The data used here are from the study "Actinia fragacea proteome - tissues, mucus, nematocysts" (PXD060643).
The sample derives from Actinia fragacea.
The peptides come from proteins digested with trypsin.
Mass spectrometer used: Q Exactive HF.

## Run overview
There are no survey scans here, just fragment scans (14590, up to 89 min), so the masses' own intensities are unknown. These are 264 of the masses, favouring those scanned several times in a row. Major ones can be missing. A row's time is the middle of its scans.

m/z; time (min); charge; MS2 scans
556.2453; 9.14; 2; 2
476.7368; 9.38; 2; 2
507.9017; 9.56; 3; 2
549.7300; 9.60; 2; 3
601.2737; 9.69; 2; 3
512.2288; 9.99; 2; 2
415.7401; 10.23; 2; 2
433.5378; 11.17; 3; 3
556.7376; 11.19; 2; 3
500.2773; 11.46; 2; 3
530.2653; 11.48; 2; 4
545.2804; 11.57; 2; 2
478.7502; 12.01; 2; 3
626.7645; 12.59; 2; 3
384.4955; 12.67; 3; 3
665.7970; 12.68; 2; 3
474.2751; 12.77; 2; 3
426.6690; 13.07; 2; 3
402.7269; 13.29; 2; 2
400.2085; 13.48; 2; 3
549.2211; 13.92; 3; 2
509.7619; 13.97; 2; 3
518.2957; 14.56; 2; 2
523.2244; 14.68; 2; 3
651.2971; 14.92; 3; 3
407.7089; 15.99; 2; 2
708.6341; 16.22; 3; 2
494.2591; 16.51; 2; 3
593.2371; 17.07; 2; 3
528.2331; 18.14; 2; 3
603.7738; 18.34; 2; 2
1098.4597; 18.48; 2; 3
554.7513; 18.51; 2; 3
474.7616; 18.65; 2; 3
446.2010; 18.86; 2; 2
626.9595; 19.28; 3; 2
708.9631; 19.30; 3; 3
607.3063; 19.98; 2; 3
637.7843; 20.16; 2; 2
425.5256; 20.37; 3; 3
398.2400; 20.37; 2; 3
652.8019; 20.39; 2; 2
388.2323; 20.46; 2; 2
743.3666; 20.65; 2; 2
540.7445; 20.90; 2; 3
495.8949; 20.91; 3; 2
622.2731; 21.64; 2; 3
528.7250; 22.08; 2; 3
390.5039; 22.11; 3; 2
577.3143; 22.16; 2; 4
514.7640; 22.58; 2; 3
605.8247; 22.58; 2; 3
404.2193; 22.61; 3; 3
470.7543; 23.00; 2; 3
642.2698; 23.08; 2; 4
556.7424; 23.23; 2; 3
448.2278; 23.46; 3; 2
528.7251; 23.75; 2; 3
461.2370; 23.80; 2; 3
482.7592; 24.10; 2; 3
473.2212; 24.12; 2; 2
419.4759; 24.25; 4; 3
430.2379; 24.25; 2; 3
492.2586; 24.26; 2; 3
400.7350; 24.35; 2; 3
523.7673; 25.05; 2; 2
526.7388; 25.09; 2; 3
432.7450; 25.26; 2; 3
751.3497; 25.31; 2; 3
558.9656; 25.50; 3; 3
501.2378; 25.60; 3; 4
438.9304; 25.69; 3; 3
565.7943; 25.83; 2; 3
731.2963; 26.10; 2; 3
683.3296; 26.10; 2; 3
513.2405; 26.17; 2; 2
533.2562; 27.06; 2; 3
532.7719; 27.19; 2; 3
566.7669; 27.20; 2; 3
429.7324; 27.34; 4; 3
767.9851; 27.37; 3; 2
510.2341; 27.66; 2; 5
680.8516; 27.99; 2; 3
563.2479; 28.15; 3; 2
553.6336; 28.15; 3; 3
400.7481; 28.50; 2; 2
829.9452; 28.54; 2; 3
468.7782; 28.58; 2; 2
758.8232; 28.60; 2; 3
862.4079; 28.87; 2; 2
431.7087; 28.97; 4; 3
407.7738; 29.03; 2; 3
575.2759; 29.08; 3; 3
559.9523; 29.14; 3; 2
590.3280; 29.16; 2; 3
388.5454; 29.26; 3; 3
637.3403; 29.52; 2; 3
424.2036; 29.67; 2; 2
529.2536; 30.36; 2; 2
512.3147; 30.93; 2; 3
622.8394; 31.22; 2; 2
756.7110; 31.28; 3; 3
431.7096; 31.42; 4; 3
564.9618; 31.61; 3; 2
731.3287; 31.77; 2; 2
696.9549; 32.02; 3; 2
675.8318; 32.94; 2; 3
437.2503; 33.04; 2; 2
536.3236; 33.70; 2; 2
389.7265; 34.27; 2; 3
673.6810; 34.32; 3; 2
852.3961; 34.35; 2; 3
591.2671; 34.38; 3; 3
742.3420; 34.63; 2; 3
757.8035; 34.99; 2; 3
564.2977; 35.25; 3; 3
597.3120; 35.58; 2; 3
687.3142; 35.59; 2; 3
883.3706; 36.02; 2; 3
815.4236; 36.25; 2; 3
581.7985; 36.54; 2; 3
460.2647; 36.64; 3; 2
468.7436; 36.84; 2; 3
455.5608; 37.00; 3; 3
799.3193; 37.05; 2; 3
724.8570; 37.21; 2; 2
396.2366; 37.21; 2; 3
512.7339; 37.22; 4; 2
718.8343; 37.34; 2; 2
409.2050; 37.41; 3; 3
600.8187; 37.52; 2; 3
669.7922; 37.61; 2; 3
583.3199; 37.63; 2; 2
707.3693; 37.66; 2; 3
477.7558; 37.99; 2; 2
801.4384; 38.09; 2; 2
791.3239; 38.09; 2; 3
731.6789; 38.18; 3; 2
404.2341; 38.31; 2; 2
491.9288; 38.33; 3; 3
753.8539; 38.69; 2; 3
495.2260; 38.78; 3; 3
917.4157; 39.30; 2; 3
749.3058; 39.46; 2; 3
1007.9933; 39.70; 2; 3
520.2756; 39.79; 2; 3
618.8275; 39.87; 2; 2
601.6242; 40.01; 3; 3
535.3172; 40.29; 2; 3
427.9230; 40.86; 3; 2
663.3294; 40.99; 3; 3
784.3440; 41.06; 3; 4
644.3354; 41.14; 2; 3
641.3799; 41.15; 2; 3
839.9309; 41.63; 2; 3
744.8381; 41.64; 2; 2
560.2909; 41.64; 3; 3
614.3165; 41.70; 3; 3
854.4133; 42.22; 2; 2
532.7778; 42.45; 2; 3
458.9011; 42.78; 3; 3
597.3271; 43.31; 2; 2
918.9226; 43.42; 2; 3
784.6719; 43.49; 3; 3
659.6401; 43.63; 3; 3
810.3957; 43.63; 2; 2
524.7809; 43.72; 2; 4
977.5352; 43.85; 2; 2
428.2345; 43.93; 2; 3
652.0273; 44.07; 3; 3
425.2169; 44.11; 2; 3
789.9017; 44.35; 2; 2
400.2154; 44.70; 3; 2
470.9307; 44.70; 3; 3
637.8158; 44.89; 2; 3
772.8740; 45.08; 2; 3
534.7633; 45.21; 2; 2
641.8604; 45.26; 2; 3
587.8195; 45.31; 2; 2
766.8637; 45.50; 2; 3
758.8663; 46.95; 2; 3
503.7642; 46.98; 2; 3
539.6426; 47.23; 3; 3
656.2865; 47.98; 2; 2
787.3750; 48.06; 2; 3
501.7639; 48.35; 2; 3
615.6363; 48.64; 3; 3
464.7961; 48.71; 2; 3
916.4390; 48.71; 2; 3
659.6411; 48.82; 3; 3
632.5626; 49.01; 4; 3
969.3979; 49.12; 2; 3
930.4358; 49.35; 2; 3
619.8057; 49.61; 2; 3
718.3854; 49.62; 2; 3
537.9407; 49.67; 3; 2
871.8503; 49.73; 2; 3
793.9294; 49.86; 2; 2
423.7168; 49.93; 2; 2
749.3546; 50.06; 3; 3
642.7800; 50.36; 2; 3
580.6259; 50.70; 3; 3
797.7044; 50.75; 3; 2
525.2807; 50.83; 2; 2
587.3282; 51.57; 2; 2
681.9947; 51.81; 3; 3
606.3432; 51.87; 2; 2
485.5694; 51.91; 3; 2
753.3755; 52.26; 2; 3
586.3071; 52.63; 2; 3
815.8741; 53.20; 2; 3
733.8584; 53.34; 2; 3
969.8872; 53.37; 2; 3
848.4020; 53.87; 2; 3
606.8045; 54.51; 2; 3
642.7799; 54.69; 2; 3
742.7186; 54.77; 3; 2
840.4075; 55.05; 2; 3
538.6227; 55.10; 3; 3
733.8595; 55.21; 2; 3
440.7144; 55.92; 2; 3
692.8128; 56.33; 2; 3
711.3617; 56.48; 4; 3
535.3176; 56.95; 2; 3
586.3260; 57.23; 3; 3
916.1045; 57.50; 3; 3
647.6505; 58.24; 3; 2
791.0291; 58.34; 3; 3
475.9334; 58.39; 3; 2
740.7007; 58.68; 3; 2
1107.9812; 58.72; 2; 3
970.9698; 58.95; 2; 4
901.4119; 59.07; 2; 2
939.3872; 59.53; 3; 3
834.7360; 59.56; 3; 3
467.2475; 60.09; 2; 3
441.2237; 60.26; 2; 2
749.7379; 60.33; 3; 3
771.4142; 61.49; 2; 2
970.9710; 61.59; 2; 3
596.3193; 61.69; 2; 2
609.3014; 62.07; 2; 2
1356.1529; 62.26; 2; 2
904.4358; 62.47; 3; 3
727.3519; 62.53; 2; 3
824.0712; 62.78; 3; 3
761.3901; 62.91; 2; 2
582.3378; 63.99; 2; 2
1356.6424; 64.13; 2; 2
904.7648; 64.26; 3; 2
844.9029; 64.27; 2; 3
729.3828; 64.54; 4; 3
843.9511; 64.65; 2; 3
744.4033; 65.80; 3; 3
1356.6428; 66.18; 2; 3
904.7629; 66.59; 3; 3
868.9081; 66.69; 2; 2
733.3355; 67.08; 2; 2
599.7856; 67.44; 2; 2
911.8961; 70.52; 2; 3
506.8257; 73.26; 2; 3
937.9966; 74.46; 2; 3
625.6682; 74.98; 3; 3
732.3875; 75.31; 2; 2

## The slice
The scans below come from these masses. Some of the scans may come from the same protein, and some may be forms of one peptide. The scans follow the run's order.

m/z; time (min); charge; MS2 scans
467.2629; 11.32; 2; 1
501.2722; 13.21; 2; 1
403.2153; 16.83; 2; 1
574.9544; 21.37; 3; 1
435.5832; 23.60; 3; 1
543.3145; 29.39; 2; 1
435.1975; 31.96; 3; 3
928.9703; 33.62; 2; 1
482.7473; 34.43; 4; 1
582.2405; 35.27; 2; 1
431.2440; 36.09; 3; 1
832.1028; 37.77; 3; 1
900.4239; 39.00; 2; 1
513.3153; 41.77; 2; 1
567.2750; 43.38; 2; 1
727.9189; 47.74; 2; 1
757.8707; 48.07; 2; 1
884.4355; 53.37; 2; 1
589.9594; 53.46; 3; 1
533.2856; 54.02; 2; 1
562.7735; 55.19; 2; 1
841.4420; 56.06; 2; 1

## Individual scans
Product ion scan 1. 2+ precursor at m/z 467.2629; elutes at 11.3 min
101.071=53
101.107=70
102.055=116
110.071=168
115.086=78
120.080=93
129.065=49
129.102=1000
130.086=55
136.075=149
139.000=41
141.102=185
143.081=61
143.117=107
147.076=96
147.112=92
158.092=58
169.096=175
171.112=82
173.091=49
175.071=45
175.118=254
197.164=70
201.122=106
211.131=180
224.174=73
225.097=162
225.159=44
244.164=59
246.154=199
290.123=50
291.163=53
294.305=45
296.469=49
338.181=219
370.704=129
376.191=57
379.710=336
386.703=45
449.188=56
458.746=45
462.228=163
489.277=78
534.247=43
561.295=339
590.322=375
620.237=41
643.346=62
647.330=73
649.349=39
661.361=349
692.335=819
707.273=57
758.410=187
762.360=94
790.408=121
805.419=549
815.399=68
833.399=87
Fragment ions: y1 = 175.118; y2 = 246.154; y4 = 462.228; y5 = 561.295; y6 = 692.335; y7 = 805.419; y1-NH3 = 158.092; b2-H2O = 224.174; b2-NH3 = 225.159; a1 = 101.107; prec-NH3^2+ = 458.746; E immonium = 102.055
Leading candidate: KLMVSEAR (confidence 99%)
Protein: Glycine-rich RNA-binding protein-like isoform X1 (LOC116299049, A0A6P8I4P7, Actinia tenebrosa)

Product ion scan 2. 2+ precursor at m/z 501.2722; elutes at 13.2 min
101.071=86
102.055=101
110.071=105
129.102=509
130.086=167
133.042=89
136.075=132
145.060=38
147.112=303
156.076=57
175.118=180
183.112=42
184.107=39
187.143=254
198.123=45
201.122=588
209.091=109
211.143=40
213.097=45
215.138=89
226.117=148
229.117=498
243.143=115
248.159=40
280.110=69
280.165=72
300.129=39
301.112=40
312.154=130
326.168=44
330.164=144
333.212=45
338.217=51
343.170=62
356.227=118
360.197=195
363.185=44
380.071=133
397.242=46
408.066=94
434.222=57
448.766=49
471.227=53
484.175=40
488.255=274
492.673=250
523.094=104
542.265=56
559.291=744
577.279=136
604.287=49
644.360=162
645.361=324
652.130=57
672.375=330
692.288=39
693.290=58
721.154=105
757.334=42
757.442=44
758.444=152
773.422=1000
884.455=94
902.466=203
Fragment ions: y1 = 175.118; y3 = 360.197; y4 = 488.255; y5 = 559.291; y6 = 672.375; y7 = 773.422; y8 = 902.466; b2 = 229.117; b3 = 330.164; y3-NH3 = 343.170; y4-NH3 = 471.227; y5-NH3 = 542.265; y8-H2O = 884.455; b3-H2O = 312.154; a2 = 201.122; int. TL-CO = 187.143; int. TL = 215.138; Q immonium = 101.071; E immonium = 102.055
Leading candidate: VETLAQGQR (confidence 99%)
Protein: Flotillin-2a-like (LOC116288931, A0A6P8H8U5, Actinia tenebrosa)

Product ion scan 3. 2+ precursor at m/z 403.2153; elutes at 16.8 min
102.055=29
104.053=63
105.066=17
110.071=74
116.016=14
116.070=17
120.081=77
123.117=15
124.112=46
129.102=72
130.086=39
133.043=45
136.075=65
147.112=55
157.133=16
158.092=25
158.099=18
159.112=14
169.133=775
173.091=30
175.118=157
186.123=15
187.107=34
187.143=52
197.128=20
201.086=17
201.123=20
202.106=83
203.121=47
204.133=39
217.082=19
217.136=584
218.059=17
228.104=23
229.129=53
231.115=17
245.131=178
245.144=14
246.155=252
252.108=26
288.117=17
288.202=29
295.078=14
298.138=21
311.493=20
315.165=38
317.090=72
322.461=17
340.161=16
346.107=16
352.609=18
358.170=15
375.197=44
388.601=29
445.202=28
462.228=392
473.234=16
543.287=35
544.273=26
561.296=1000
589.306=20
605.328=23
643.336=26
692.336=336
Relative to scan 1, this peptide measures about 128.10 Da lighter. Recurring here: that scan's y1, y2, y4, y5 and y6.
Fragment ions: y1 = 175.118; y2 = 246.155; y3 = 375.197; y4 = 462.228; y5 = 561.296; y6 = 692.336; b2 = 245.131; y1-NH3 = 158.092; y2-NH3 = 229.129; y3-NH3 = 358.170; y4-NH3 = 445.202; y5-H2O = 543.287; y5-NH3 = 544.273; a2 = 217.136; int. VS-CO = 159.112; int. EA-CO = 173.091; int. VS = 187.107; int. EA = 201.086; int. MV-CO = 203.121; int. SE = 217.082; int. MV = 231.115; int. SEA = 288.117; E immonium = 102.055; M immonium = 104.053
Leading candidate: LMVSEAR (confidence 99%)
Protein: Glycine-rich RNA-binding protein-like isoform X1 (LOC116299049, A0A6P8I4P7, Actinia tenebrosa)

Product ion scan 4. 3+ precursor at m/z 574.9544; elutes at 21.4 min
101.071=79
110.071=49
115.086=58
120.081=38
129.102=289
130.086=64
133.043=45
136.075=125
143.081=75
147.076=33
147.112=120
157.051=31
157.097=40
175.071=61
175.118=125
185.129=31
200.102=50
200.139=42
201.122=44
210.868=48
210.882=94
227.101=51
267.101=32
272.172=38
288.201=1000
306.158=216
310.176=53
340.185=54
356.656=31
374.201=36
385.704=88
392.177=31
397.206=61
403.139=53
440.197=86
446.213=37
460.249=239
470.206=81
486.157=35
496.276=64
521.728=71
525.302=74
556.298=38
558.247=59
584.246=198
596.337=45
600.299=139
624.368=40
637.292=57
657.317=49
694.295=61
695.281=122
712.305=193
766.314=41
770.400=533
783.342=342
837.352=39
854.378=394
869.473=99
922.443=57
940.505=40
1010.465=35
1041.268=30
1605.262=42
Fragment ions: y1 = 147.112; y2 = 310.176; y3 = 470.206; y4 = 584.246; y5 = 712.305; y5^2+ = 356.656; y6 = 783.342; y6^2+ = 392.177; y7 = 854.378; y9 = 1010.465; b2 = 175.071; b4 = 374.201; b6 = 600.299; b8 = 770.400; b8^2+ = 385.704; b9 = 869.473; b10 = 940.505; y1-H2O = 129.102; y1-NH3 = 130.086; y5-NH3 = 695.281; y6-NH3 = 766.314; y7-NH3 = 837.352; a2 = 147.076; int. AA-CO = 115.086; int. AA = 143.081; int. GV = 157.097; int. AQ = 200.102; int. AK = 200.139; int. PE = 227.101; int. PEI = 340.185; int. PEIG = 397.206; int. QNC[+57.0215] = 403.139; int. PEIGV = 496.276; Q immonium = 101.071; C(cam) immonium = 133.043; Y immonium = 136.075
Leading candidate: SSAKPEIGVAAQNC[+57.0215]YK (confidence 99%)
Protein: Triosephosphate isomerase (LOC116304410, A0A6P8IS64, Actinia tenebrosa)

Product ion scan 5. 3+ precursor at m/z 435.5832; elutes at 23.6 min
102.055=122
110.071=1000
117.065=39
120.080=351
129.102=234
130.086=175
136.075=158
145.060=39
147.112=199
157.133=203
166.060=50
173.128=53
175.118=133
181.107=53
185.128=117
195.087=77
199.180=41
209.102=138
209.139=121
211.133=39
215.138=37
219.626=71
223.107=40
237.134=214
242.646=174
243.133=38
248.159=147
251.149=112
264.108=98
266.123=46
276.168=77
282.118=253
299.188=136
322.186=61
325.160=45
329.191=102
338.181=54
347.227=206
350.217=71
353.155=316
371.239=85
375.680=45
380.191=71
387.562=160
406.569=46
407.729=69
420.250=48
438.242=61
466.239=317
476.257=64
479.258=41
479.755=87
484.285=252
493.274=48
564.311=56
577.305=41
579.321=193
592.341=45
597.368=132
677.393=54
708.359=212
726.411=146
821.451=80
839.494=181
Fragment ions: y1 = 147.112; y2 = 248.159; y3 = 347.227; y4 = 484.285; y4^2+ = 242.646; y5 = 597.368; y5^2+ = 299.188; y6 = 726.411; y7 = 839.494; y7^2+ = 420.250; y10^3+ = 387.562; y11^3+ = 406.569; b2 = 145.060; b3 = 282.118; b4 = 353.155; b5 = 466.239; b6 = 579.321; b7 = 708.359; b8 = 821.451; b9^2+ = 479.755; y1-H2O = 129.102; y1-NH3 = 130.086; b3-H2O = 264.108; a2 = 117.065; a4 = 325.160; a5 = 438.242; int. AI-CO = 157.133; int. HA-CO = 181.107; int. AI = 185.128; int. GH = 195.087; int. HA = 209.102; int. HV-CO = 209.139; int. LE-CO = 215.138; int. HV = 237.134; int. LE = 243.133; int. IH = 251.149; int. GHA = 266.123; int. HAI = 322.186; int. HVT = 338.181; int. IHV = 350.217; int. EIH = 380.191; int. EIHV = 479.258; int. LEIH = 493.274; E immonium = 102.055; H immonium = 110.071
Leading candidate: SGHAILEIHVTK (confidence 99%)
Protein: DELTA-actitoxin-Afr1a (B9W5G6, Actinia fragacea)

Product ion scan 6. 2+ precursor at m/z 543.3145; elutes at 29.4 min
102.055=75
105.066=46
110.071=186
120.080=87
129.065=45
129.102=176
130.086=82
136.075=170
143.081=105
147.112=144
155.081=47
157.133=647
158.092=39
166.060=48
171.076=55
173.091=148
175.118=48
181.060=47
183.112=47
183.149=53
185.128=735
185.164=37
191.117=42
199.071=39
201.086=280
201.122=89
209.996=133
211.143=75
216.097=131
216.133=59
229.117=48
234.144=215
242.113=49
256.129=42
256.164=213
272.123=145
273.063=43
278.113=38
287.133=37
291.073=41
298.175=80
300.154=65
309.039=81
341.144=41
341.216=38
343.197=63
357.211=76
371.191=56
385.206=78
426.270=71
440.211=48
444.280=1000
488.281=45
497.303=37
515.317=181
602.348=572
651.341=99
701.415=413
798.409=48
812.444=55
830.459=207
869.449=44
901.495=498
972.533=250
Fragment ions: y1 = 147.112; y2 = 234.144; y4 = 444.280; y5 = 515.317; y6 = 602.348; y7 = 701.415; y8 = 830.459; y9 = 901.495; y10 = 972.533; b2 = 185.128; b3 = 256.164; b4 = 385.206; y1-H2O = 129.102; y1-NH3 = 130.086; y2-H2O = 216.133; y4-H2O = 426.270; y5-H2O = 497.303; y8-H2O = 812.444; a2 = 157.133; a4 = 357.211; int. AA = 143.081; int. AE-CO = 173.091; int. LS-H2O = 183.112; int. PL-CO = 183.149; int. AE = 201.086; int. LS = 201.122; int. PL = 211.143; int. EV = 229.117; int. SAP = 256.129; int. AAE = 272.123; int. PLS = 298.175; int. AEV = 300.154; int. AAEV = 371.191; E immonium = 102.055
Leading candidate: IAAEVSAPLSK (confidence 99%)
Protein: Flotillin-2a-like (LOC116288931, A0A6P8H8U5, Actinia tenebrosa)

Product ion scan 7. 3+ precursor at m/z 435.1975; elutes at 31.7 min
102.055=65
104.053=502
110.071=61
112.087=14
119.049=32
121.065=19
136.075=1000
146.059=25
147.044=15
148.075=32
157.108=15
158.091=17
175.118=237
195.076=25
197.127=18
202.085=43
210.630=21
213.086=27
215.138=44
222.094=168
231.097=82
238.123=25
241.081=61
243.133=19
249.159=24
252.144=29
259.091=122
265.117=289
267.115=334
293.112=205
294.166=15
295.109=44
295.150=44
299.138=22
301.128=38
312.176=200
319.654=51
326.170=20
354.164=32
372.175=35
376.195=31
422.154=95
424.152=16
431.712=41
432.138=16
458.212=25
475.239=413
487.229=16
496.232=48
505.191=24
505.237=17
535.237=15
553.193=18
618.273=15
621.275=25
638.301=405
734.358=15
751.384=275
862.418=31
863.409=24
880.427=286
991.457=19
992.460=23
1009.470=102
Fragment ions: y1 = 175.118; y2 = 312.176; y3 = 475.239; y3^2+ = 238.123; y4 = 638.301; y4^2+ = 319.654; y5 = 751.384; y5^2+ = 376.195; y6 = 880.427; y7 = 1009.470; y7^2+ = 505.237; b2 = 295.109; b3 = 424.152; b4 = 553.193; y1-H2O = 157.108; y1-NH3 = 158.091; y2-H2O = 294.166; y2-NH3 = 295.150; y3-NH3 = 458.212; y4-NH3 = 621.275; y5-NH3 = 734.358; y6-H2O = 862.418; y6-H2O^2+ = 431.712; y7-H2O = 991.457; y7-H2O^2+ = 496.232; a2 = 267.115; int. EL-CO = 215.138; int. EE-CO = 231.097; int. EE-H2O = 241.081; int. EL = 243.133; int. EE = 259.091; int. YE-CO = 265.117; int. YE = 293.112; int. YH = 301.128; int. EEL-H2O = 354.164; int. EEL = 372.175; int. YEE = 422.154; int. YEEL = 535.237; E immonium = 102.055; M immonium = 104.053; H immonium = 110.071; R-NH3 immonium = 112.087; Y immonium = 136.075
Leading candidate: MYEELYYHR (confidence 99%)
Protein: DELTA-actitoxin-Afr1a (B9W5G6, Actinia fragacea)

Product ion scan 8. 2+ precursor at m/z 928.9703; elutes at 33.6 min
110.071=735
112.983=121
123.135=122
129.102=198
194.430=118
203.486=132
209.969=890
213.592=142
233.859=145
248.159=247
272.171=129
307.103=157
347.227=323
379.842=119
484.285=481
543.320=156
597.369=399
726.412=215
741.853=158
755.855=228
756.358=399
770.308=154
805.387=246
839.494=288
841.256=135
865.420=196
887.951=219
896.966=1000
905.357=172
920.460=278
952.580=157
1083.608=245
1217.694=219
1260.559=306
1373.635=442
Compared with scan 5, this peptide measures about 552.20 Da heavier. Shared peaks include that scan's y2, y3, y4, y5, y6 and y7. Moved by the same mass, divided by the ion's charge: scan 5's b4 to 905.357 (b9 here), b7 to 1260.559 (b12 here), b8 to 1373.635 (b13 here), b9^2+ to 755.855 (b14^2+ here).
Fragment ions: y2 = 248.159; y3 = 347.227; y4 = 484.285; y5 = 597.369; y6 = 726.412; y7 = 839.494; y8 = 952.580; y11 = 1217.694; b9 = 905.357; b12 = 1260.559; b13 = 1373.635; b14^2+ = 755.855; b15^2+ = 805.387; y1-H2O = 129.102; prec-CH4SO^2+ = 896.966; prec-NH3^2+ = 920.460; H immonium = 110.071; b14^2+ 13C = 756.358
Leading candidate: GFM[+15.9949]NSSGHAILEIHVTK (confidence 99%)
Protein: DELTA-actitoxin-Afr1a (B9W5G6, Actinia fragacea)

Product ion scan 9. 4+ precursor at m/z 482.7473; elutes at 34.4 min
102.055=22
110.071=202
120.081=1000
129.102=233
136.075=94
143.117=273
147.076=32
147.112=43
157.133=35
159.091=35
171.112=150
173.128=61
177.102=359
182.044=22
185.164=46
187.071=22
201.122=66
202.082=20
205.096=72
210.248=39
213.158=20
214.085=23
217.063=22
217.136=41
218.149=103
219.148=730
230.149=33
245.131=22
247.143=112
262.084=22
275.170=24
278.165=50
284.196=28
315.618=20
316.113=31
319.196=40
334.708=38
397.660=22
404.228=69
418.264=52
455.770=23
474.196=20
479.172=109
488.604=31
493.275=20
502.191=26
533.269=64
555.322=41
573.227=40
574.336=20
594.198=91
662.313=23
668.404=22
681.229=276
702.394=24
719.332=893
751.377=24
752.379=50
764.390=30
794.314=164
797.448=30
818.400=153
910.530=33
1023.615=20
Relative to scan 8, the neutral mass is about 71.03 Da heavier. Moved by the same mass: scan 8's y2 to 319.196 (y3 here), y3 to 418.264 (y4 here), y4 to 555.322 (y5 here), y5 to 668.404 (y6 here), y6 to 797.448 (y7 here).
Fragment ions: y2 = 218.149; y3 = 319.196; y4 = 418.264; y5 = 555.322; y5^2+ = 278.165; y6 = 668.404; y6^2+ = 334.708; y7 = 797.448; y8 = 910.530; y8^2+ = 455.770; y9 = 1023.615; b2 = 205.096; y2-NH3 = 201.122; a2 = 177.102; int. LEIH = 493.275; E immonium = 102.055; H immonium = 110.071; F immonium = 120.081
Leading candidate: GFM[+15.9949]NSSGHAILEIHVTKA (confidence 99%)
Protein: DELTA-actitoxin-Afr1a (B9W5G6, Actinia fragacea)

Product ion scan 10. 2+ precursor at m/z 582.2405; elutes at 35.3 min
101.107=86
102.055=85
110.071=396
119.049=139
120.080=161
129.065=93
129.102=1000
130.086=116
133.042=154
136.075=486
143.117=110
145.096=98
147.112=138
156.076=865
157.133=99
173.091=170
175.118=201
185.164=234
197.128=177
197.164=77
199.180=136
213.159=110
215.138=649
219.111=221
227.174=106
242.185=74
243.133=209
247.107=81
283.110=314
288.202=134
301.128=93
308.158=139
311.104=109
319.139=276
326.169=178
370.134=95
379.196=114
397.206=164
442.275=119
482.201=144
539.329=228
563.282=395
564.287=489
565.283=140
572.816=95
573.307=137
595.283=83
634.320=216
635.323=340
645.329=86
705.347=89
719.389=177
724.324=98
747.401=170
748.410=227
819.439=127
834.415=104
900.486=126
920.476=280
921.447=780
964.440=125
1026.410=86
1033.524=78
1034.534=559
Fragment ions: y1 = 156.076; y2 = 319.139; y3 = 482.201; y4 = 595.283; y5 = 724.324; b2 = 311.104; y2-H2O = 301.128; b2-CH4SO = 247.107; a2 = 283.110; E immonium = 102.055; H immonium = 110.071; Y immonium = 136.075
Leading candidate: M[+15.9949]YEELYYH (confidence 90%)
Protein: DELTA-actitoxin-Afr1a (B9W5G6, Actinia fragacea)

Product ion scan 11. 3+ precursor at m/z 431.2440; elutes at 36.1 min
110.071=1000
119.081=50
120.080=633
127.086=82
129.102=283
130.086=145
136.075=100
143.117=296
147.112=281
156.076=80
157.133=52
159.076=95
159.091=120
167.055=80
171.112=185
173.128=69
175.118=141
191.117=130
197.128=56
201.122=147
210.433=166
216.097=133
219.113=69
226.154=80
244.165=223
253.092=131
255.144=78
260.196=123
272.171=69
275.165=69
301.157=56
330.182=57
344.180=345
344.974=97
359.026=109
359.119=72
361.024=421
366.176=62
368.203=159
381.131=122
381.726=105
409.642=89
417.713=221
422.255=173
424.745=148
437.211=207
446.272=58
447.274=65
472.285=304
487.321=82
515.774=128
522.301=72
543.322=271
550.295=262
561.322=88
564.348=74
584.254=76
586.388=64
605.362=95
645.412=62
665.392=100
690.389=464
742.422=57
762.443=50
Fragment ions: y1 = 147.112; y2 = 244.165; y5 = 605.362; y6 = 742.422; b2 = 253.092; b3 = 366.176; b4 = 437.211; b4^2+ = 219.113; b5 = 550.295; b6^2+ = 344.180; b7^2+ = 417.713; y1-H2O = 129.102; y1-NH3 = 130.086; y2-H2O = 226.154; b9-H2O^2+ = 515.774; a5 = 522.301; H immonium = 110.071; F immonium = 120.080
Leading candidate: HN[+0.9840]IALHFLTPK (confidence 98%)
Protein: thiopurine S-methyltransferase (LOC116308911, A0A6P8J5A9, Actinia tenebrosa)

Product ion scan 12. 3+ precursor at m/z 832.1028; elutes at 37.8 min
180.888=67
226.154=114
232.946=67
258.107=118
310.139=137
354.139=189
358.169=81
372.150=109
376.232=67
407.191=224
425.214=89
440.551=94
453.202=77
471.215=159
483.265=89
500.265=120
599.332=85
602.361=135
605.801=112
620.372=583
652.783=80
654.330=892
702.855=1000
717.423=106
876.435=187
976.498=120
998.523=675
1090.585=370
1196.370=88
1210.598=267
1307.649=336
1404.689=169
Fragment ions: y9 = 998.523; y11 = 1210.598; y11^2+ = 605.801; y12 = 1307.649; y12^2+ = 654.330; y13 = 1404.689; y13^2+ = 702.855; b2 = 258.107; b3 = 372.150; b4 = 471.215; b10 = 1090.585; b3-H2O = 354.139; b4-H2O = 453.202; int. PK = 226.154; int. PPD = 310.139; int. PPPD = 407.191; int. PKPTPV = 620.372
Leading candidate: EQNVPKPTPVPPPDPTAETQVPR (confidence 90%)
Protein: PDZ domain-containing protein GIPC1-like (LOC116293059, A0A6P8HKH9, Actinia tenebrosa)

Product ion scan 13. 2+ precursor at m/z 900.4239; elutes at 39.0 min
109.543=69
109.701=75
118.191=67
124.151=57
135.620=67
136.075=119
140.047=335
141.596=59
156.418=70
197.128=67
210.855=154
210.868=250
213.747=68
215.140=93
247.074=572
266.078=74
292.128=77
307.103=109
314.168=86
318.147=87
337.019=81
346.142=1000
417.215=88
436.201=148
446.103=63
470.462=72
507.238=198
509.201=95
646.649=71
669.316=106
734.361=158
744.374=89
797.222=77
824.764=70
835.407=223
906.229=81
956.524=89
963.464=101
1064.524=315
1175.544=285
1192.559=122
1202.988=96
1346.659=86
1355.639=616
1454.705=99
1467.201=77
Fragment ions: y4 = 436.201; y5 = 507.238; y7 = 734.361; y8 = 835.407; y9 = 963.464; y10 = 1064.524; y12 = 1355.639; y13 = 1454.705; b2 = 247.074; b3 = 346.142; y11-NH3 = 1175.544; y12-H2O^2+ = 669.316; a3 = 318.147; int. YQ = 292.128; int. DVV = 314.168; Y immonium = 136.075
Leading candidate: MDVVYQTQTNIADSSK (confidence 99%)
Protein: Flotillin-2a-like (LOC116288931, A0A6P8H8U5, Actinia tenebrosa)

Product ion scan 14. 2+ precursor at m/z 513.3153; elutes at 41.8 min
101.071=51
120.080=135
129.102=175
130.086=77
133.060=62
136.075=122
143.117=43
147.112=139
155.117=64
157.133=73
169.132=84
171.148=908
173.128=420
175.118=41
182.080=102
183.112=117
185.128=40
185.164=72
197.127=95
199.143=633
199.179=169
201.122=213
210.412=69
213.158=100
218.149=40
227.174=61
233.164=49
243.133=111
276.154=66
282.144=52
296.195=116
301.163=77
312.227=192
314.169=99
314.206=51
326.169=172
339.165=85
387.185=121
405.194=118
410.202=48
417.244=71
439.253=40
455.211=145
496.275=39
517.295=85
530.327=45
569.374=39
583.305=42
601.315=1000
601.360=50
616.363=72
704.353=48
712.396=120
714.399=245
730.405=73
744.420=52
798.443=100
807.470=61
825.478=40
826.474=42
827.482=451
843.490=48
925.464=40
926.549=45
Fragment ions: y1 = 147.112; y2 = 276.154; y3 = 405.194; y5 = 601.315; y5^2+ = 301.163; y6 = 714.399; y7 = 827.482; y8 = 926.549; b2 = 199.143; b3 = 312.227; y1-H2O = 129.102; y1-NH3 = 130.086; y3-H2O = 387.185; y5-H2O = 583.305; a2 = 171.148; int. PV-CO = 169.132; int. VL-CO = 185.164; int. PV = 197.127; int. LL-CO = 199.179; int. VL = 213.158; int. LL = 227.174; int. PVE = 326.169; int. LPVE = 439.253; int. PVEE = 455.211
Leading candidate: VVLLPVEEK (confidence 99%)
Protein: Uncharacterized protein LOC116304803 (LOC116304803, A0A6P8IU58, Actinia tenebrosa)

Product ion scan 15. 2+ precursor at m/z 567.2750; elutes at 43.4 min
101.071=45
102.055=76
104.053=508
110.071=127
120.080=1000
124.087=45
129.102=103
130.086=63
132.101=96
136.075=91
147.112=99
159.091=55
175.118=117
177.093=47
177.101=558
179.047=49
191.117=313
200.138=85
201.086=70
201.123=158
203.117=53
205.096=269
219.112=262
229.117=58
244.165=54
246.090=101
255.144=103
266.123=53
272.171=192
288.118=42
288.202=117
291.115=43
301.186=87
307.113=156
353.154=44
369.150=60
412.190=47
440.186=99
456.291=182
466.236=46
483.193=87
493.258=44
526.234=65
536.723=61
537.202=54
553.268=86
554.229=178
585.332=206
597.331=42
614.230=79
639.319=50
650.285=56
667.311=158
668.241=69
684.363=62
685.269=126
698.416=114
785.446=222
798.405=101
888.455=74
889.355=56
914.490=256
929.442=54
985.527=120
Fragment ions: y1 = 132.101; y6 = 597.331; y7 = 684.363; y8 = 798.405; y9 = 929.442; b2 = 205.096; b5 = 537.202; b9 = 889.355; a2 = 177.101; int. GHA = 266.123; int. SGHA = 353.154; int. SSGH = 369.150; M immonium = 104.053; H immonium = 110.071; F immonium = 120.080
Leading candidate: GFMNSSGHAIL (confidence 85%)
Protein: DELTA-actitoxin-Afr1a (B9W5G6, Actinia fragacea)

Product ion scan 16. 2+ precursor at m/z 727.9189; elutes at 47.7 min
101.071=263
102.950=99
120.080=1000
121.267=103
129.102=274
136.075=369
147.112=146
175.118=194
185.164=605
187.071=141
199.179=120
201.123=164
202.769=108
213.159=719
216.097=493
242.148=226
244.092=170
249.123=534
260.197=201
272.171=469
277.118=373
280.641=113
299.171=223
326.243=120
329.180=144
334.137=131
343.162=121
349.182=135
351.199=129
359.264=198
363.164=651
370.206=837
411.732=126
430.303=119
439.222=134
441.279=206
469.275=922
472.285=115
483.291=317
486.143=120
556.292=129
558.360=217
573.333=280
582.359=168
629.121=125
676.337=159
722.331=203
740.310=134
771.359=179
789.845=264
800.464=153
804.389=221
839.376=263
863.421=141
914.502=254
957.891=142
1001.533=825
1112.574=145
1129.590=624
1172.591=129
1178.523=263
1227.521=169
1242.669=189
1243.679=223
Fragment ions: y1 = 175.118; y2 = 272.171; y4 = 472.285; y5 = 573.333; y7 = 800.464; y8 = 914.502; y9 = 1001.533; y10 = 1129.590; y11 = 1242.669; b2 = 213.159; b3 = 326.243; y10-NH3 = 1112.574; y10-H2O^2+ = 556.292; a2 = 185.164; int. LQS = 329.180; Q immonium = 101.071; y11 13C = 1243.679
Leading candidate: LVLQSNNLTSLPR (confidence 99%)
Protein: Leucine-rich repeat protein soc-2 homolog (LOC116301832, A0A6P8IJ61, Actinia tenebrosa)

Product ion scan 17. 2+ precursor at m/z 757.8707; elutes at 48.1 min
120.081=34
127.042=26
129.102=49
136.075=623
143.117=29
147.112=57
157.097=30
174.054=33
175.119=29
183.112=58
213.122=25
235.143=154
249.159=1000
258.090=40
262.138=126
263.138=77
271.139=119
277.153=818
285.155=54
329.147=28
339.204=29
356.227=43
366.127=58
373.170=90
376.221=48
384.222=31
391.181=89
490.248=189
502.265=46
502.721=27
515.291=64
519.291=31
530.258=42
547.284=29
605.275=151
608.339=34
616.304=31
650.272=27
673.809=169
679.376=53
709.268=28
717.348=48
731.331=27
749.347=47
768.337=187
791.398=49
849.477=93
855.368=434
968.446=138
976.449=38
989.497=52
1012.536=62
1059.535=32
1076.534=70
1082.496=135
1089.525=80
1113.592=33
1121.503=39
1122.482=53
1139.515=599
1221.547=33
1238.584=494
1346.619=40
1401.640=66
Fragment ions: y1 = 147.112; y2 = 262.138; y3 = 391.181; y4 = 490.248; y5 = 605.275; y6 = 768.337; y7 = 855.368; y8 = 968.446; y9 = 1082.496; y10 = 1139.515; y11 = 1238.584; y12 = 1401.640; b2 = 277.153; b3 = 376.221; b5 = 547.284; y1-H2O = 129.102; y3-H2O = 373.170; y10-H2O = 1121.503; y10-NH3 = 1122.482; y11-NH3 = 1221.547; b5-NH3 = 530.258; a2 = 249.159; a5 = 519.291; int. VG = 157.097; int. YV-CO = 235.143; int. YV = 263.138; int. VGN = 271.139; int. GNL = 285.155; int. SYD = 366.127; int. VGNL = 384.222; Y immonium = 136.075
Leading candidate: IYVGNLSYDVEDK (confidence 99%)
Protein: Glycine-rich RNA-binding protein-like isoform X1 (LOC116299049, A0A6P8I4P7, Actinia tenebrosa)

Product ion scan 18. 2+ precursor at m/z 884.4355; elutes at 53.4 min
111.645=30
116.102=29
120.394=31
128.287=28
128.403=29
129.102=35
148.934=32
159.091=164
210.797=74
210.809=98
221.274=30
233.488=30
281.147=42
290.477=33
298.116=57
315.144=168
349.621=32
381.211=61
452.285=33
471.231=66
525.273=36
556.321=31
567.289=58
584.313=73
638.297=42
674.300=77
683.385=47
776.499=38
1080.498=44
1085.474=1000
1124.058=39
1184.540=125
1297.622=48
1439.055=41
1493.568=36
Fragment ions: y5 = 674.300; y9 = 1085.474; y10 = 1184.540; y11 = 1297.622; b4 = 471.231; b5 = 584.313; b6 = 683.385; b5-NH3 = 567.289; a2 = 129.102; a5 = 556.321; int. WQ = 315.144; W immonium = 159.091
Leading candidate: GVWQLVPEANPNC[+57.0215]QR (confidence 90%)
Protein: Uncharacterized protein LOC116297103 (LOC116297103, A0A6P8I080, Actinia tenebrosa)

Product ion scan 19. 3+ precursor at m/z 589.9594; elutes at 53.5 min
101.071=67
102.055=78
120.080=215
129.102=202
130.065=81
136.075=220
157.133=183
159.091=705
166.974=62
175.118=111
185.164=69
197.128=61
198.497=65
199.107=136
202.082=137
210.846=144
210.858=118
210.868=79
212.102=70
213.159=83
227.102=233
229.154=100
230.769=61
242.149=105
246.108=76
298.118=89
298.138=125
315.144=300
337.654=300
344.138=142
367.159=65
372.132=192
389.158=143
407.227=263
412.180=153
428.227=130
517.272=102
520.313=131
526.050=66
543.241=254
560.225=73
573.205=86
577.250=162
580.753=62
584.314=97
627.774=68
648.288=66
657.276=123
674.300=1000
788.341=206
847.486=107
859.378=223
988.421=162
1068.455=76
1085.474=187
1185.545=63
Same neutral mass as scan 18, at another charge and at about the same time. Recurring here: scan 18's b5, y5 and y9.
Fragment ions: y1 = 175.118; y4 = 577.250; y5 = 674.300; y5^2+ = 337.654; y6 = 788.341; y7 = 859.378; y8 = 988.421; y9 = 1085.474; y9^2+ = 543.241; b5 = 584.314; y4-NH3 = 560.225; y5-NH3 = 657.276; y9-NH3 = 1068.455; a2 = 129.102; int. LV-CO = 185.164; int. VP = 197.128; int. PE-CO = 199.107; int. NP = 212.102; int. LV = 213.159; int. PE = 227.102; int. QL = 242.149; int. PEA = 298.138; int. WQ = 315.144; int. PNC[+57.0215] = 372.132; int. PEAN = 412.180; int. WQL = 428.227; Q immonium = 101.071; E immonium = 102.055; W immonium = 159.091
Leading candidate: GVWQLVPEANPNC[+57.0215]QR (confidence 99%)
Protein: Uncharacterized protein LOC116297103 (LOC116297103, A0A6P8I080, Actinia tenebrosa)

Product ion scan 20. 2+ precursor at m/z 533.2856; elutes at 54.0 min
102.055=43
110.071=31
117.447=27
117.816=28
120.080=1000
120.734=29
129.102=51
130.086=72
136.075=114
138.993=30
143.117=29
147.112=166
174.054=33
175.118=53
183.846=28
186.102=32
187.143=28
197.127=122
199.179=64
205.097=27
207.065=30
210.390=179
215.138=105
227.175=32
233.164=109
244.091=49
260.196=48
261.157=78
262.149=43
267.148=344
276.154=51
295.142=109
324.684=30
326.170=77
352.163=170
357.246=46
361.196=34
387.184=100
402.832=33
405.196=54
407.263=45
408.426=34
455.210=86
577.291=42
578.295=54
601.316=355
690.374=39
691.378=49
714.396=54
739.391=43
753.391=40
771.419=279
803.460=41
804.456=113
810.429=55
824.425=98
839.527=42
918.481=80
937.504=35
Fragment ions: y1 = 147.112; y2 = 276.154; y3 = 405.196; y5 = 601.316; y6 = 714.396; y7 = 771.419; y8 = 918.481; b2 = 295.142; b3 = 352.163; y1-H2O = 129.102; y1-NH3 = 130.086; y3-H2O = 387.184; a2 = 267.148; int. PV = 197.127; int. FG = 205.097; int. PVE = 326.170; int. PVEE = 455.210; E immonium = 102.055; F immonium = 120.080
Leading candidate: FFGLPVEEK (confidence 99%)
Protein: LOW QUALITY PROTEIN: 2-oxoglutarate-dependent dioxygenase htyE-like (LOC116293852, A0A6P8HQ31, Actinia tenebrosa)

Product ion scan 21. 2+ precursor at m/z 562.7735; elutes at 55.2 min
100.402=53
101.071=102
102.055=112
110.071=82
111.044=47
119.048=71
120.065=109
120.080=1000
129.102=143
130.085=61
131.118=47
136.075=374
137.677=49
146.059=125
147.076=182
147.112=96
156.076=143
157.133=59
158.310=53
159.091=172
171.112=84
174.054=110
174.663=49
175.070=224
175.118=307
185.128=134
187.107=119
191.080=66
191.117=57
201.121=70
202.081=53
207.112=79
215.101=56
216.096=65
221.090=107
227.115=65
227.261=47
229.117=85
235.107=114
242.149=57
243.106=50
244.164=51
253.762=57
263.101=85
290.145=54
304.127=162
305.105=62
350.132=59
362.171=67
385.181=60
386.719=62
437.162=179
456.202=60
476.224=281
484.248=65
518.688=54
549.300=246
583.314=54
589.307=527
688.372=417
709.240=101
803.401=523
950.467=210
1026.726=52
Fragment ions: y1 = 175.118; y2 = 290.145; y3 = 476.224; y4 = 589.307; y5 = 688.372; y6 = 803.401; y7 = 950.467; b2 = 175.070; b4 = 437.162; b3-H2O = 304.127; a2 = 147.076; int. DV-CO = 187.107; int. SF-CO = 207.112; int. DV = 215.101; int. SF = 235.107; int. FD = 263.101; int. SFD = 350.132; int. FDV = 362.171; F immonium = 120.080; W immonium = 159.091
Leading candidate: SSFDVIWDR (confidence 99%)
Protein: thiopurine S-methyltransferase (LOC116308911, A0A6P8J5A9, Actinia tenebrosa)

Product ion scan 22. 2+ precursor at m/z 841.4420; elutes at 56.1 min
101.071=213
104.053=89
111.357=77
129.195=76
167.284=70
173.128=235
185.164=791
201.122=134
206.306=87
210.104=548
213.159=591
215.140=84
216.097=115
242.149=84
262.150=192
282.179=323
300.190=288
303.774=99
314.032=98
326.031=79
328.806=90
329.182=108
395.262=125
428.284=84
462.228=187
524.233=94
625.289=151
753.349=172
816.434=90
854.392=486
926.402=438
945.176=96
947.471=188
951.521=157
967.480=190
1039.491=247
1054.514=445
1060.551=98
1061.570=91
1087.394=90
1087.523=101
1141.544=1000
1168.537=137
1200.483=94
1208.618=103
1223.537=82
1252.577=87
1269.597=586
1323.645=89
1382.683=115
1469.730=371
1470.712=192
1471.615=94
Fragment ions: y2 = 262.150; y4 = 462.228; y5 = 625.289; y6 = 753.349; y7 = 854.392; y8 = 967.480; y9 = 1054.514; y10 = 1141.544; y11 = 1269.597; y12 = 1382.683; b2 = 213.159; b3 = 300.190; y11-NH3 = 1252.577; b3-H2O = 282.179; b4-H2O = 395.262; a2 = 185.164; int. LS-CO = 173.128; int. LS = 201.122; int. QS = 216.097; int. LQ = 242.149; int. SLQ = 329.182; Q immonium = 101.071
Leading candidate: VLSLQSSLTQYAESR (confidence 99%)
Protein: Sorting nexin-5-like (LOC116303291, A0A6P8IP58, Actinia tenebrosa)

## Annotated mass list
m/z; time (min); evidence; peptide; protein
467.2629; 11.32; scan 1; KLMVSEAR; Glycine-rich RNA-binding protein-like isoform X1 (A0A6P8I4P7)
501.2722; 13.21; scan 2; VETLAQGQR; Flotillin-2a-like (A0A6P8H8U5)
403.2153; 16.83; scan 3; LMVSEAR; Glycine-rich RNA-binding protein-like isoform X1 (A0A6P8I4P7)
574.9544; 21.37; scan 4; SSAKPEIGVAAQNC[+57.0215]YK; Triosephosphate isomerase (A0A6P8IS64)
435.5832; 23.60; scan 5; SGHAILEIHVTK; DELTA-actitoxin-Afr1a (B9W5G6)
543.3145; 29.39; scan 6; IAAEVSAPLSK; Flotillin-2a-like (A0A6P8H8U5)
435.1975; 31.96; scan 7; MYEELYYHR; DELTA-actitoxin-Afr1a (B9W5G6)
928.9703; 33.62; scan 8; GFM[+15.9949]NSSGHAILEIHVTK; DELTA-actitoxin-Afr1a (B9W5G6)
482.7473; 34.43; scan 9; GFM[+15.9949]NSSGHAILEIHVTKA; DELTA-actitoxin-Afr1a (B9W5G6)
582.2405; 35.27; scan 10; M[+15.9949]YEELYYH; DELTA-actitoxin-Afr1a (B9W5G6)
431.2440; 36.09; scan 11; HN[+0.9840]IALHFLTPK; thiopurine S-methyltransferase (A0A6P8J5A9)
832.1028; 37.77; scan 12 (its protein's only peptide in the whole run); EQNVPKPTPVPPPDPTAETQVPR; PDZ domain-containing protein GIPC1-like (A0A6P8HKH9) (rests on one peptide)
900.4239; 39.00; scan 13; MDVVYQTQTNIADSSK; Flotillin-2a-like (A0A6P8H8U5)
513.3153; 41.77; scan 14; VVLLPVEEK; Uncharacterized protein LOC116304803 (A0A6P8IU58)
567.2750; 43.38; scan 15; GFMNSSGHAIL; DELTA-actitoxin-Afr1a (B9W5G6)
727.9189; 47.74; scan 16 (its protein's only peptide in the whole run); LVLQSNNLTSLPR; Leucine-rich repeat protein soc-2 homolog (A0A6P8IJ61) (rests on one peptide)
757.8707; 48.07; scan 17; IYVGNLSYDVEDK; Glycine-rich RNA-binding protein-like isoform X1 (A0A6P8I4P7)
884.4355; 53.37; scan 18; GVWQLVPEANPNC[+57.0215]QR; Uncharacterized protein LOC116297103 (A0A6P8I080)
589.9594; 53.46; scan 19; GVWQLVPEANPNC[+57.0215]QR; Uncharacterized protein LOC116297103 (A0A6P8I080)
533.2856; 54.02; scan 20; FFGLPVEEK; LOW QUALITY PROTEIN: 2-oxoglutarate-dependent dioxygenase htyE-like (A0A6P8HQ31)
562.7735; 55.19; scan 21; SSFDVIWDR; thiopurine S-methyltransferase (A0A6P8J5A9)
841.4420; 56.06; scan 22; VLSLQSSLTQYAESR; Sorting nexin-5-like (A0A6P8IP58)

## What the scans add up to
- Scans 1, 3 and 17: 3 peptides of Glycine-rich RNA-binding protein-like isoform X1 (LOC116299049, A0A6P8I4P7, Actinia tenebrosa). These scans cover residues 8-20 and 75-82 of its 188 residues.
- Scans 2, 6 and 13: 3 peptides of Flotillin-2a-like (LOC116288931, A0A6P8H8U5, Actinia tenebrosa). These scans cover residues 202-217, 297-305 and 367-377 of its 427 residues.
- Scans 5, 7, 8, 9, 10 and 15: 6 peptides of DELTA-actitoxin-Afr1a (B9W5G6, Actinia fragacea). These scans cover residues 132-140 and 162-179 of its 179 residues.
- Scans 11 and 21: 2 peptides of thiopurine S-methyltransferase (LOC116308911, A0A6P8J5A9, Actinia tenebrosa). These scans cover residues 135-143 and 234-244 of its 244 residues.